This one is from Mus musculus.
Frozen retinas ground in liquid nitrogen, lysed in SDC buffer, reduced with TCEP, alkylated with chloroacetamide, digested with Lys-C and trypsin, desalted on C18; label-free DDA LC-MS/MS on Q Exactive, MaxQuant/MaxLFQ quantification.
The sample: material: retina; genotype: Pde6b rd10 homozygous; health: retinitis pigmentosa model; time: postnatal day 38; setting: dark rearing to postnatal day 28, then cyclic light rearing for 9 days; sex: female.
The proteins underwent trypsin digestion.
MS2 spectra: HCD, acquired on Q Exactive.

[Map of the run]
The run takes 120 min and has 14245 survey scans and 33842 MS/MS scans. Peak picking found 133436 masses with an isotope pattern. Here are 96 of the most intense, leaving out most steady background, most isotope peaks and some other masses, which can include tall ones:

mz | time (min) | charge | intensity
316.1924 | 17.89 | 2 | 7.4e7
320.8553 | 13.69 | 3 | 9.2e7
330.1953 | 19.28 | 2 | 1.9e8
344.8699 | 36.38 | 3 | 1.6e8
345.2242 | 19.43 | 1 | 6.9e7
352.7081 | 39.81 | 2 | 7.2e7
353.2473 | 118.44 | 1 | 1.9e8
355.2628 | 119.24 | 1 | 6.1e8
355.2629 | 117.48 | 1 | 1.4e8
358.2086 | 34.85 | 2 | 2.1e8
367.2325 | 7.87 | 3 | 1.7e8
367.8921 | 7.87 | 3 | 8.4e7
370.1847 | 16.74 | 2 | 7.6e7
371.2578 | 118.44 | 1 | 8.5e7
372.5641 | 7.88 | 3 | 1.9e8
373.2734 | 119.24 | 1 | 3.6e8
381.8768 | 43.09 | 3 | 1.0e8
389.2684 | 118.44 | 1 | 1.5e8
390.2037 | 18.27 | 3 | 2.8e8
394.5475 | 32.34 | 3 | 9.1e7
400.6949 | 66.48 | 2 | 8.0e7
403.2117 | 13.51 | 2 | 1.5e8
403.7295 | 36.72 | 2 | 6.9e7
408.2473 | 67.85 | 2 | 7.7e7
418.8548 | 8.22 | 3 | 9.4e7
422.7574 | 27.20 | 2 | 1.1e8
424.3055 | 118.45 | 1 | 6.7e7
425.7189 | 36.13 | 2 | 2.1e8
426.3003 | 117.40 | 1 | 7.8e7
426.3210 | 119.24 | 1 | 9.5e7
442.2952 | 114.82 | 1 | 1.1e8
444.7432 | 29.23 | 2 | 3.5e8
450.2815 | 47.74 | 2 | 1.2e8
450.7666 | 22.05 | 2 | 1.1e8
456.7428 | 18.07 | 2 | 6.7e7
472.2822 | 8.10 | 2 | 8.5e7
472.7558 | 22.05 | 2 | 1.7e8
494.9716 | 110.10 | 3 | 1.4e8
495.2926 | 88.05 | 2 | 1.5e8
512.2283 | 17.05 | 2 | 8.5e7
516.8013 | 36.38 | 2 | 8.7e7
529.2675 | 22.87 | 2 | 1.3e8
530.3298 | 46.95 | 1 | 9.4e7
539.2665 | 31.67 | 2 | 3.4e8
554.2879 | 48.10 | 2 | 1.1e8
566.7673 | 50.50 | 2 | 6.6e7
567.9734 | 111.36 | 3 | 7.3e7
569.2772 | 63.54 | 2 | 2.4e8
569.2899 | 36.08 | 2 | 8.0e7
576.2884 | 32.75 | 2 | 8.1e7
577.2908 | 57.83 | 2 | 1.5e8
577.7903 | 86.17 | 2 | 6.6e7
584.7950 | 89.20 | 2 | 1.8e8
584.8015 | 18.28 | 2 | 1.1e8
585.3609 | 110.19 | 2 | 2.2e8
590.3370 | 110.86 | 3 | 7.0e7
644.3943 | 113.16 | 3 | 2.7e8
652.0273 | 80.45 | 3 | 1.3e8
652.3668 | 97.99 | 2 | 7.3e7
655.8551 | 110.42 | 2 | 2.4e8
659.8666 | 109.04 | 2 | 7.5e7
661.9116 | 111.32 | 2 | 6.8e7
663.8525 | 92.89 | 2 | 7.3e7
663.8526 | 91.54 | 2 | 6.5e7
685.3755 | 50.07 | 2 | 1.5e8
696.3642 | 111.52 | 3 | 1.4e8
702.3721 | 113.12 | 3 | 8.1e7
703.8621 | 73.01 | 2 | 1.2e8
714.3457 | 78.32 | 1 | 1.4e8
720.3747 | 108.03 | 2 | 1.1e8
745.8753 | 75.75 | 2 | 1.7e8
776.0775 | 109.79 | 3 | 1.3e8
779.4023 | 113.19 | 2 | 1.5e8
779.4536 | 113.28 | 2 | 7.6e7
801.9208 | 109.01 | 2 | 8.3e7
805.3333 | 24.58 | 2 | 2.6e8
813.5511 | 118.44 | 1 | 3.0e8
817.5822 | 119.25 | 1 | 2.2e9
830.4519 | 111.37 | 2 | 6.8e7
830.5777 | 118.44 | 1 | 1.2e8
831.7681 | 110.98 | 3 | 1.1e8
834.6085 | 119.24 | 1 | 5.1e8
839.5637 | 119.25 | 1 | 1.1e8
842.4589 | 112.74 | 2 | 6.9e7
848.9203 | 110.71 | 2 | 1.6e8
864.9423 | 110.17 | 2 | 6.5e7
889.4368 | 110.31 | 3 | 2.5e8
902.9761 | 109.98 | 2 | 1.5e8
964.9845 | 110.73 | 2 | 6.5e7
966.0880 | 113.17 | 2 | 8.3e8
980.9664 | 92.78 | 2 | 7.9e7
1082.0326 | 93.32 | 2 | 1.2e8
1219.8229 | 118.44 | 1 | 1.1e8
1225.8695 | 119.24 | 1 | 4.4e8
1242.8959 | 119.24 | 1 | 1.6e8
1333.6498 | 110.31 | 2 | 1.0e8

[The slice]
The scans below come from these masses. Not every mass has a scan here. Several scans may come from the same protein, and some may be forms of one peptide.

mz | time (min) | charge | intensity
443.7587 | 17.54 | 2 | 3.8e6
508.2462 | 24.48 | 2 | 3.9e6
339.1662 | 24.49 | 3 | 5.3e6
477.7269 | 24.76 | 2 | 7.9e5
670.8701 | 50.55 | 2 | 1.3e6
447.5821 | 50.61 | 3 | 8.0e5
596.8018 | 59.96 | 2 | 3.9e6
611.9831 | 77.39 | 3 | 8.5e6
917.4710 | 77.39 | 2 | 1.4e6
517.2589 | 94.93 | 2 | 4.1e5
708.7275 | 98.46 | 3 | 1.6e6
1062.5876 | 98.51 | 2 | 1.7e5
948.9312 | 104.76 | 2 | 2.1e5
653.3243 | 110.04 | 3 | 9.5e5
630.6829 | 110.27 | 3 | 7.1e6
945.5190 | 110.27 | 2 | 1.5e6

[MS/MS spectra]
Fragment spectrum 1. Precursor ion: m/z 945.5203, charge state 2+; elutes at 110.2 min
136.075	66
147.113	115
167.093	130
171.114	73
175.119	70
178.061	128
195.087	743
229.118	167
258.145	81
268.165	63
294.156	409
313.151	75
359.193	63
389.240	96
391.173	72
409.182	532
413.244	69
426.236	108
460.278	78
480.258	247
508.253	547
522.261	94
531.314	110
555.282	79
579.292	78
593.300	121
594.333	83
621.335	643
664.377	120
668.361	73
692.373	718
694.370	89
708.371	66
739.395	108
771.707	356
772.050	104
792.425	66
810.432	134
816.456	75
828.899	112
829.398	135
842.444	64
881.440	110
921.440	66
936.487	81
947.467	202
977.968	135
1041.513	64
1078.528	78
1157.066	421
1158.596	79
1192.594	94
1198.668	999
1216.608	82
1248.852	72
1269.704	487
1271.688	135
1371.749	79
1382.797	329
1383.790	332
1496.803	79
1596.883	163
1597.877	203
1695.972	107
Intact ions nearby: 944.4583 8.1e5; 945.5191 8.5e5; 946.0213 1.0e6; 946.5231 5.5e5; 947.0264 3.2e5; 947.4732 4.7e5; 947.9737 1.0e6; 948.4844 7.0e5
Call: GHVDVLAPTVQELAALEK
Certainty: high
Alternative assignments: nothing close
Peak labels:
136.075	66	?
147.113	115	y1
167.093	130	a2
171.114	73	?
175.119	70	?
178.061	128	?
195.087	743	b2
229.118	167	?
258.145	81	y2-H2O
268.165	63	?
294.156	409	b3
313.151	75	?
359.193	63	?
389.240	96	y3
391.173	72	b4-H2O
409.182	532	b4
413.244	69	?
426.236	108	int. PTVQ
460.278	78	y4
480.258	247	a5
508.253	547	b5
522.261	94	?
531.314	110	y5
555.282	79	?
579.292	78	?
593.300	121	?
594.333	83	?
621.335	643	b6
664.377	120	a7
668.361	73	int. PTVQEL
692.373	718	b7
694.370	89	?
708.371	66	?
739.395	108	?
771.707	356	?
772.050	104	?
792.425	66	?
810.432	134	?
816.456	75	?
828.899	112	?
829.398	135	?
842.444	64	?
881.440	110	?
921.440	66	?
936.487	81	?
947.467	202	?
977.968	135	?
1041.513	64	?
1078.528	78	?
1157.066	421	?
1158.596	79	?
1192.594	94	?
1198.668	999	y11
1216.608	82	?
1248.852	72	?
1269.704	487	y12
1271.688	135	?
1371.749	79	?
1382.797	329	y13
1383.790	332	y13 M+1
1496.803	79	?
1596.883	163	y15
1597.877	203	y15 M+1
1695.972	107	?

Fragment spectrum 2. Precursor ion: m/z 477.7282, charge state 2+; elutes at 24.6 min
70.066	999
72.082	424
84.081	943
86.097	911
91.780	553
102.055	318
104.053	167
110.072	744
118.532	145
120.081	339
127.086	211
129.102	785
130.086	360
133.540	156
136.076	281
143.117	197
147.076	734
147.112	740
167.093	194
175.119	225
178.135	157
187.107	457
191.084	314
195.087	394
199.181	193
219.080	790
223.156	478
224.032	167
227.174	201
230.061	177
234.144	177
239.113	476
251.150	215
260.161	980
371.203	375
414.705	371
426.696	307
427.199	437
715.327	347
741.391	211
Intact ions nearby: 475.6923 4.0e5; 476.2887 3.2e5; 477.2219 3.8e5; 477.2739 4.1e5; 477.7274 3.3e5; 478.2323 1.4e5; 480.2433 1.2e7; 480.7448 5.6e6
Call: unidentified

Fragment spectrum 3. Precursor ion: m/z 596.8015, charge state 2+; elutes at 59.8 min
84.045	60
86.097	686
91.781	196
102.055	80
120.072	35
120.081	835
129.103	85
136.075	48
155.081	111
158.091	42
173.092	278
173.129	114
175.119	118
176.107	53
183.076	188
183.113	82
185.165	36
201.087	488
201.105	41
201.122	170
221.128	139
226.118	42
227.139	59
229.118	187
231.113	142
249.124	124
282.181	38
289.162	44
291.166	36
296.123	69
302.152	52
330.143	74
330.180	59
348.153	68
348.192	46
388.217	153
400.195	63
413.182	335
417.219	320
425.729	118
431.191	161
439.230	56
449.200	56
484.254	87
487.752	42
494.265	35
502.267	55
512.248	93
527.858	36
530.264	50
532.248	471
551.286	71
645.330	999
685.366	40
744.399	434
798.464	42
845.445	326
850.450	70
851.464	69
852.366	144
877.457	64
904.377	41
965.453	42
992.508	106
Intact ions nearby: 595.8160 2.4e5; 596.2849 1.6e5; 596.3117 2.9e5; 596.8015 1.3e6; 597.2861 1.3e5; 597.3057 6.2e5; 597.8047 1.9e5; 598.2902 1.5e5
Call: EAFTVIDQNR
Certainty: high
Alternative assignments: nothing close
Peak labels:
84.045	60	immonium E-H2O
86.097	686	immonium L/I
91.781	196	?
102.055	80	a1
120.072	35	?
120.081	835	immonium F
129.103	85	?
136.075	48	?
155.081	111	?
158.091	42	y1-NH3
173.092	278	a2
173.129	114	int. TV-CO
175.119	118	y1
176.107	53	?
183.076	188	b2-H2O
183.113	82	int. TV-H2O
185.165	36	?
201.087	488	b2
201.105	41	?
201.122	170	int. TV
221.128	139	int. FT-CO
226.118	42	?
227.139	59	?
229.118	187	?
231.113	142	int. FT-H2O
249.124	124	int. FT
282.181	38	?
289.162	44	y2
291.166	36	?
296.123	69	?
302.152	52	?
330.143	74	b3-H2O
330.180	59	int. FTV-H2O
348.153	68	b3
348.192	46	int. FTV
388.217	153	?
400.195	63	y3-NH3
413.182	335	?
417.219	320	y3
425.729	118	?
431.191	161	b4-H2O
439.230	56	?
449.200	56	b4
484.254	87	?
487.752	42	y8-H2O^2
494.265	35	?
502.267	55	?
512.248	93	?
527.858	36	?
530.264	50	b5-H2O
532.248	471	y4
551.286	71	?
645.330	999	y5
685.366	40	?
744.399	434	y6
798.464	42	?
845.445	326	y7
850.450	70	?
851.464	69	?
852.366	144	?
877.457	64	?
904.377	41	?
965.453	42	?
992.508	106	y8
Probably co-isolated: LDLGEDYPSGK [z=2] - 229.118 [b2] | 291.166 [y3] | 388.217 [y4] | 852.366 [y8] | 965.453 [y9]

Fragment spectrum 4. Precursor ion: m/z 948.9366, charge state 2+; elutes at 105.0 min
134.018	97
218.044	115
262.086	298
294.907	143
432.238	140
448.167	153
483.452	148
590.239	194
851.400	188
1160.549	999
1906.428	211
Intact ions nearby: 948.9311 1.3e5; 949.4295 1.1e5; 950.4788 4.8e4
Call: NM[Oxidation]WAAFPPDVGGNVDYK
Certainty: fairly high
Alternative assignments: nothing close
Peak labels:
134.018	97	?
218.044	115	?
262.086	298	b2
294.907	143	?
432.238	140	?
448.167	153	b3
483.452	148	?
590.239	194	b5
851.400	188	?
1160.549	999	y11
1906.428	211	?

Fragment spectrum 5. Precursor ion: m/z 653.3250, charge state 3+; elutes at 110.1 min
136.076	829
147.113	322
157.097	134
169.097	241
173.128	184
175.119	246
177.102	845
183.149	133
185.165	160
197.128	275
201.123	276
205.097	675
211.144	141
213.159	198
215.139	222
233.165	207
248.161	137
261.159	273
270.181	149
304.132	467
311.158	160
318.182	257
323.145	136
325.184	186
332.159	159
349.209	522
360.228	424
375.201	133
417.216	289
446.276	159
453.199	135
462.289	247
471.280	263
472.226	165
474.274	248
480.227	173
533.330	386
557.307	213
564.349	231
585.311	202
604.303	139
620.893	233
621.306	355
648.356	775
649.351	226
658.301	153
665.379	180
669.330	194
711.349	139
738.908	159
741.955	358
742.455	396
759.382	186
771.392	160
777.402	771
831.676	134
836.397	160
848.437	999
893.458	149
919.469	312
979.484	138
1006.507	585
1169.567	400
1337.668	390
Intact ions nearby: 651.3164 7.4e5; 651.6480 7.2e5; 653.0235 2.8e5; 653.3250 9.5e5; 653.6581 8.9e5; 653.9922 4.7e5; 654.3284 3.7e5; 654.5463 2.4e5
Call: GFLGVM[Oxidation]PAYSAAEDALTTK
Certainty: high
Alternative assignments: nothing close
Peak labels:
136.076	829	immonium Y
147.113	322	y1
157.097	134	int. GV
169.097	241	int. PA
173.128	184	?
175.119	246	?
177.102	845	a2
183.149	133	?
185.165	160	?
197.128	275	int. LT-H2O
201.123	276	?
205.097	675	b2
211.144	141	?
213.159	198	?
215.139	222	int. LT
233.165	207	int. FL-CO
248.161	137	y2
261.159	273	int. FL
270.181	149	int. LGV
304.132	467	int. GVM[Oxidation]
311.158	160	?
318.182	257	b3
323.145	136	?
325.184	186	?
332.159	159	int. PAY
349.209	522	y3
360.228	424	?
375.201	133	b4
417.216	289	int. LGVM[Oxidation]
446.276	159	a5
453.199	135	?
462.289	247	y4
471.280	263	?
472.226	165	?
474.274	248	b5
480.227	173	?
533.330	386	y5
557.307	213	b6-CH4SO
564.349	231	?
585.311	202	?
604.303	139	?
620.893	233	?
621.306	355	b6
648.356	775	y6
649.351	226	?
658.301	153	?
665.379	180	?
669.330	194	y13^2
711.349	139	?
738.908	159	?
741.955	358	?
742.455	396	?
759.382	186	y7-H2O
771.392	160	b8-H2O
777.402	771	y7
831.676	134	?
836.397	160	?
848.437	999	y8
893.458	149	?
919.469	312	y9
979.484	138	parent^2
1006.507	585	y10
1169.567	400	y11
1337.668	390	y13

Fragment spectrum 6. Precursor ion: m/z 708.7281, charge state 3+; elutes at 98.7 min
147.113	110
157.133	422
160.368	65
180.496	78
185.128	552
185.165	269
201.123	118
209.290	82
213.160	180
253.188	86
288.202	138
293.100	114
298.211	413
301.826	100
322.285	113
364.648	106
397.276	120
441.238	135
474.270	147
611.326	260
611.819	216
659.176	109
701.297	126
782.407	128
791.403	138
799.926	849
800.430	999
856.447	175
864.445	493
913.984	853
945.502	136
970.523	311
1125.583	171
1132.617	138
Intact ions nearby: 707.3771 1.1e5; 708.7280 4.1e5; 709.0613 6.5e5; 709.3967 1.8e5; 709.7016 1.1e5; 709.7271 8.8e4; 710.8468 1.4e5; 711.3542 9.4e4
Call: ALIVEPSRELAEQTLNNVK
Certainty: fairly high
Alternative assignments: nothing close
Peak labels:
147.113	110	y1
157.133	422	a2
160.368	65	?
180.496	78	?
185.128	552	b2
185.165	269	int. IV-CO
201.123	118	?
209.290	82	?
213.160	180	int. IV
253.188	86	?
288.202	138	?
293.100	114	?
298.211	413	b3
301.826	100	?
322.285	113	?
364.648	106	?
397.276	120	b4
441.238	135	?
474.270	147	y4
611.326	260	?
611.819	216	?
659.176	109	?
701.297	126	?
782.407	128	?
791.403	138	y14-NH3^2
799.926	849	y14^2
800.430	999	y14^2 M+1
856.447	175	?
864.445	493	y15^2
913.984	853	y16^2
945.502	136	y8
970.523	311	y17^2
1125.583	171	?
1132.617	138	?

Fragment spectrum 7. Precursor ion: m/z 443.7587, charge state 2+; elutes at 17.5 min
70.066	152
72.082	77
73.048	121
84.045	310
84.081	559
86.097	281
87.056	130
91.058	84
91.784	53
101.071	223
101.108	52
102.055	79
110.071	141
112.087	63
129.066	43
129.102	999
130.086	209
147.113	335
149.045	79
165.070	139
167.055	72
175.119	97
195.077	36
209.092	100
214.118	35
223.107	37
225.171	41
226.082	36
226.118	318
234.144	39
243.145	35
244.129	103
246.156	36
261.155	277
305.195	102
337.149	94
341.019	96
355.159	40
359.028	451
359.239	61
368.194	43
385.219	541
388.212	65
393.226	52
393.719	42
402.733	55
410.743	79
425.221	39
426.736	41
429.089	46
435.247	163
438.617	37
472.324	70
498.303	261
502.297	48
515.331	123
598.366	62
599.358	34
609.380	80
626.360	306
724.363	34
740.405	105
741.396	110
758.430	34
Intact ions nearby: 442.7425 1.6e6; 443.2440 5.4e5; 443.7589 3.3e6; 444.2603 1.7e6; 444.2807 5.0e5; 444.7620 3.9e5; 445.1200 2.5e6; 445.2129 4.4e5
Call: RLDIQNK
Certainty: low
Alternative assignments: nothing close
Peak labels:
70.066	152	?
72.082	77	?
73.048	121	?
84.045	310	immonium Q-NH3
84.081	559	immonium K-NH3
86.097	281	immonium L/I
87.056	130	immonium N
91.058	84	?
91.784	53	?
101.071	223	immonium Q
101.108	52	immonium K
102.055	79	?
110.071	141	?
112.087	63	immonium R-NH3
129.066	43	?
129.102	999	y1-H2O
130.086	209	y1-NH3
147.113	335	y1
149.045	79	?
165.070	139	?
167.055	72	?
175.119	97	?
195.077	36	?
209.092	100	?
214.118	35	?
223.107	37	?
225.171	41	?
226.082	36	?
226.118	318	?
234.144	39	?
243.145	35	y2-H2O
244.129	103	y2-NH3
246.156	36	?
261.155	277	y2
305.195	102	?
337.149	94	?
341.019	96	?
355.159	40	?
359.028	451	?
359.239	61	?
368.194	43	b3-NH3
385.219	541	b3
388.212	65	?
393.226	52	?
393.719	42	?
402.733	55	?
410.743	79	?
425.221	39	?
426.736	41	?
429.089	46	?
435.247	163	parent-NH3^2
438.617	37	?
472.324	70	?
498.303	261	b4
502.297	48	y4
515.331	123	?
598.366	62	a5
599.358	34	?
609.380	80	?
626.360	306	b5
724.363	34	?
740.405	105	b6
741.396	110	?
758.430	34	?

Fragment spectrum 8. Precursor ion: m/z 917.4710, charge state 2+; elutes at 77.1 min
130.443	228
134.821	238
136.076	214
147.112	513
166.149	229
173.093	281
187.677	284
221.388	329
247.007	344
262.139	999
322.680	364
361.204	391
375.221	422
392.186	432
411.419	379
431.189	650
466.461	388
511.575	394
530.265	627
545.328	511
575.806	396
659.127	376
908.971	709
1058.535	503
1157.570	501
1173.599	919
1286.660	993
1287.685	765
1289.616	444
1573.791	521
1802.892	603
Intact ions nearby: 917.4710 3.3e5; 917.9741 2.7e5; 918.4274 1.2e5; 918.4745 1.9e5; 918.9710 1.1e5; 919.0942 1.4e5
Call: EAFTVIDQNRDGIIDK
Certainty: fairly high
Alternative assignments: nothing close
Peak labels:
130.443	228	?
134.821	238	?
136.076	214	?
147.112	513	y1
166.149	229	?
173.093	281	a2
187.677	284	?
221.388	329	?
247.007	344	?
262.139	999	y2
322.680	364	?
361.204	391	?
375.221	422	y3
392.186	432	?
411.419	379	?
431.189	650	b4-H2O
466.461	388	?
511.575	394	?
530.265	627	b5-H2O
545.328	511	y5
575.806	396	?
659.127	376	?
908.971	709	parent-NH3^2
1058.535	503	?
1157.570	501	b10-NH3
1173.599	919	y10
1286.660	993	y11
1287.685	765	?
1289.616	444	b11
1573.791	521	?
1802.892	603	?

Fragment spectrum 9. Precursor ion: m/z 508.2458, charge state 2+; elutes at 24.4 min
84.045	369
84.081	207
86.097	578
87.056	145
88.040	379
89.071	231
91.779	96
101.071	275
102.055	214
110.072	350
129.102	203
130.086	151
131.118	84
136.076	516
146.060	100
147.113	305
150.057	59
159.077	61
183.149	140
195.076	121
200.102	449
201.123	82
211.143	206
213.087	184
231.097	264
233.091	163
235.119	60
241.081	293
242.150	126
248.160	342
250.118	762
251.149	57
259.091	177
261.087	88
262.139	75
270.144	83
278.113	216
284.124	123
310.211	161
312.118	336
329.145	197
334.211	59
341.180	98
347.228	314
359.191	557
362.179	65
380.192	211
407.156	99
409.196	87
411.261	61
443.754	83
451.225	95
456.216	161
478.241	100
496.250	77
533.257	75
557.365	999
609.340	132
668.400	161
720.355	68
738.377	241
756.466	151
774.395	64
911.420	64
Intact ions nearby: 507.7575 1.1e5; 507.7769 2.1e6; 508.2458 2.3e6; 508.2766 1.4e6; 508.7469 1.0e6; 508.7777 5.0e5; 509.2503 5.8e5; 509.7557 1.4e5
Call: NYELHPDK
Certainty: high
Alternative assignments: nothing close
Peak labels:
84.045	369	immonium E-H2O
84.081	207	immonium K-NH3
86.097	578	immonium L/I
87.056	145	a1
88.040	379	immonium D
89.071	231	?
91.779	96	?
101.071	275	?
102.055	214	immonium E
110.072	350	immonium H
129.102	203	y1-H2O
130.086	151	y1-NH3
131.118	84	?
136.076	516	immonium Y
146.060	100	?
147.113	305	y1
150.057	59	?
159.077	61	?
183.149	140	?
195.076	121	?
200.102	449	?
201.123	82	?
211.143	206	?
213.087	184	?
231.097	264	?
233.091	163	?
235.119	60	?
241.081	293	?
242.150	126	?
248.160	342	?
250.118	762	a2
251.149	57	?
259.091	177	?
261.087	88	b2-NH3
262.139	75	y2
270.144	83	?
278.113	216	b2
284.124	123	?
310.211	161	?
312.118	336	?
329.145	197	?
334.211	59	?
341.180	98	y3-H2O
347.228	314	?
359.191	557	y3
362.179	65	int. ELH-H2O
380.192	211	int. ELH
407.156	99	b3
409.196	87	?
411.261	61	?
443.754	83	?
451.225	95	y7^2
456.216	161	?
478.241	100	y4-H2O
496.250	77	y4
533.257	75	?
557.365	999	?
609.340	132	y5
668.400	161	?
720.355	68	?
738.377	241	y6
756.466	151	?
774.395	64	?
911.420	64	?

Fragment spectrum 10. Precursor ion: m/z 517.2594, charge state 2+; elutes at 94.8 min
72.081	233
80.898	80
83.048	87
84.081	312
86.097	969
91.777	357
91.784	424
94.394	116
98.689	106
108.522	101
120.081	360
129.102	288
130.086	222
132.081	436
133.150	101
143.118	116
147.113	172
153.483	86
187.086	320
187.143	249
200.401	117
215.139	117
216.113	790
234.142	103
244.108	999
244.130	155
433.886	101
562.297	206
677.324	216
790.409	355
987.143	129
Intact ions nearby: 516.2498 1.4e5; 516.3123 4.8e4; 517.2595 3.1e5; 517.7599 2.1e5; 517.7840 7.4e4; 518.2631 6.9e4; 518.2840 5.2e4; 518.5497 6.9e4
Call: GWIDWAASK
Certainty: high
Alternative assignments: nothing close
Peak labels:
72.081	233	?
80.898	80	?
83.048	87	?
84.081	312	immonium K-NH3
86.097	969	immonium L/I
91.777	357	?
91.784	424	?
94.394	116	?
98.689	106	?
108.522	101	?
120.081	360	?
129.102	288	y1-H2O
130.086	222	y1-NH3
132.081	436	?
133.150	101	?
143.118	116	?
147.113	172	y1
153.483	86	?
187.086	320	?
187.143	249	?
200.401	117	?
215.139	117	?
216.113	790	a2
234.142	103	y2
244.108	999	b2
244.130	155	?
433.886	101	?
562.297	206	y5
677.324	216	y6
790.409	355	y7
987.143	129	?

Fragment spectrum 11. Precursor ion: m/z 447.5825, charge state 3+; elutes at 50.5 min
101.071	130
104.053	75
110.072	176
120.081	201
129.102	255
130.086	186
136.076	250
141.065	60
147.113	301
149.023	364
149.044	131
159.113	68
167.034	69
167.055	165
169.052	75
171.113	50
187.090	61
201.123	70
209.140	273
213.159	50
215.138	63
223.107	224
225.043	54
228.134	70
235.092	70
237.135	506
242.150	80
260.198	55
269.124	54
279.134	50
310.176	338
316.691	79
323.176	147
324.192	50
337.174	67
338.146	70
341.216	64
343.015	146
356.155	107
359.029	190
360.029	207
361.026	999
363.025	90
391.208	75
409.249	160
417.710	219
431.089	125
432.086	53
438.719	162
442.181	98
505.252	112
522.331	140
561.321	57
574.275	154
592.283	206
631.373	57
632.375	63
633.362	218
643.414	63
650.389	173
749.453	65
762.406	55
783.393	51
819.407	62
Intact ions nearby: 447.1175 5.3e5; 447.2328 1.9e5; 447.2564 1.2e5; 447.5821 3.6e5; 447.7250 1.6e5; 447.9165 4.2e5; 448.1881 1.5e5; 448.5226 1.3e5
Call: HVPGGGSVQIVYK
Certainty: high
Alternative assignments: nothing close
Peak labels:
101.071	130	immonium Q
104.053	75	?
110.072	176	immonium H
120.081	201	?
129.102	255	y1-H2O
130.086	186	y1-NH3
136.076	250	immonium Y
141.065	60	?
147.113	301	y1
149.023	364	?
149.044	131	?
159.113	68	?
167.034	69	?
167.055	165	?
169.052	75	?
171.113	50	?
187.090	61	?
201.123	70	?
209.140	273	a2
213.159	50	?
215.138	63	?
223.107	224	?
225.043	54	?
228.134	70	?
235.092	70	?
237.135	506	b2
242.150	80	?
260.198	55	?
269.124	54	int. PGGG
279.134	50	?
310.176	338	y2
316.691	79	?
323.176	147	?
324.192	50	?
337.174	67	b8-H2O^2
338.146	70	?
341.216	64	int. VQI
343.015	146	?
356.155	107	int. PGGGS
359.029	190	?
360.029	207	?
361.026	999	?
363.025	90	?
391.208	75	b4
409.249	160	y3
417.710	219	?
431.089	125	?
432.086	53	?
438.719	162	?
442.181	98	?
505.252	112	b6
522.331	140	y4
561.321	57	?
574.275	154	b7-H2O
592.283	206	b7
631.373	57	?
632.375	63	?
633.362	218	y5-NH3
643.414	63	?
650.389	173	y5
749.453	65	y6
762.406	55	?
783.393	51	?
819.407	62	b9

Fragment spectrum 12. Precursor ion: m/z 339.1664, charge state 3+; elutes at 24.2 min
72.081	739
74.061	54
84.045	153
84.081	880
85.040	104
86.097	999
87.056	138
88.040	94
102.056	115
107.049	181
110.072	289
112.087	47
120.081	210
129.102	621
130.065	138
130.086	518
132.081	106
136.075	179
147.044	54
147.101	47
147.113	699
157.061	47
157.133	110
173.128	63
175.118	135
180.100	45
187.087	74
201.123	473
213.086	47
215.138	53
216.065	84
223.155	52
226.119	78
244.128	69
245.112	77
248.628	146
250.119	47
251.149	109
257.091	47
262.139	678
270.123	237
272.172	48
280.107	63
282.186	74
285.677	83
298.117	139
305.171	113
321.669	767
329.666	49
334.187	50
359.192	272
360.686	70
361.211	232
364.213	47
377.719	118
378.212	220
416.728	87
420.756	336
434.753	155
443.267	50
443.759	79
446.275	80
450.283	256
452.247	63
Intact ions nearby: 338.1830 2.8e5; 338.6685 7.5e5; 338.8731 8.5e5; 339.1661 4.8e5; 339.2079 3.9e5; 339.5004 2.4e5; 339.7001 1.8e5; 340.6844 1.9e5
Same neutral mass as scan 9, in a different charge state and at about the same time. Shared peaks include scan 9's y1, y2 and y3.
Call: NYELHPDK
Certainty: high
Alternative assignments: nothing close
Peak labels:
72.081	739	?
74.061	54	y1^2
84.045	153	immonium E-H2O
84.081	880	immonium K-NH3
85.040	104	?
86.097	999	immonium L/I
87.056	138	a1
88.040	94	immonium D
102.056	115	immonium E
107.049	181	?
110.072	289	immonium H
112.087	47	?
120.081	210	?
129.102	621	y1-H2O
130.065	138	?
130.086	518	y1-NH3
132.081	106	?
136.075	179	immonium Y
147.044	54	?
147.101	47	?
147.113	699	y1
157.061	47	?
157.133	110	?
173.128	63	?
175.118	135	?
180.100	45	y3^2
187.087	74	?
201.123	473	?
213.086	47	?
215.138	53	?
216.065	84	?
223.155	52	?
226.119	78	?
244.128	69	y2-H2O
245.112	77	y2-NH3
248.628	146	y4^2
250.119	47	a2
251.149	109	?
257.091	47	?
262.139	678	y2
270.123	237	?
272.172	48	?
280.107	63	?
282.186	74	?
285.677	83	?
298.117	139	?
305.171	113	y5^2
321.669	767	?
329.666	49	?
334.187	50	?
359.192	272	y3
360.686	70	y6-H2O^2
361.211	232	?
364.213	47	?
377.719	118	?
378.212	220	?
416.728	87	?
420.756	336	?
434.753	155	?
443.267	50	?
443.759	79	?
446.275	80	?
450.283	256	?
452.247	63	?

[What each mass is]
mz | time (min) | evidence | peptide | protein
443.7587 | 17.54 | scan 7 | RLDIQNK (uncertain) | -
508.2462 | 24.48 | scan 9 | NYELHPDK | Ctsd
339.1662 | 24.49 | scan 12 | NYELHPDK | Ctsd
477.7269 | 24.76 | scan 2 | unassigned | -
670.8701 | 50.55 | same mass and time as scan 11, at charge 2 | HVPGGGSVQIVYK | Mapt
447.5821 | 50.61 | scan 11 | HVPGGGSVQIVYK | Mapt
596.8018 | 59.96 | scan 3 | EAFTVIDQNR | Myl11
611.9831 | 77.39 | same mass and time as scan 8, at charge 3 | EAFTVIDQNRDGIIDK | Myl11
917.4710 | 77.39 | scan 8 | EAFTVIDQNRDGIIDK | Myl11
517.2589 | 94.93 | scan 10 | GWIDWAASK | Ndrg3
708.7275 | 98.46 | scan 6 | ALIVEPSRELAEQTLNNVK | Ddx1
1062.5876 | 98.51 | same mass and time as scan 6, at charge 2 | ALIVEPSRELAEQTLNNVK | Ddx1
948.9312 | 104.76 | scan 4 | NM[Oxidation]WAAFPPDVGGNVDYK | Myl11
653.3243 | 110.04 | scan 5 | GFLGVM[Oxidation]PAYSAAEDALTTK | Crym
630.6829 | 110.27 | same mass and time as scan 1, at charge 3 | GHVDVLAPTVQELAALEK | Ddx1
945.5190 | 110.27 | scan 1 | GHVDVLAPTVQELAALEK | Ddx1

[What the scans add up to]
- Scans 1 and 6: 2 peptides of ATP-dependent RNA helicase DDX1 (Ddx1, Q91VR5). These scans cover residues 289-307 and 703-720 of its 740 residues.
- Scans 3, 4 and 8: 3 peptides of Myosin regulatory light chain 11 (Myl11, P97457). These scans cover residues 32-47 and 138-154 of its 169 residues.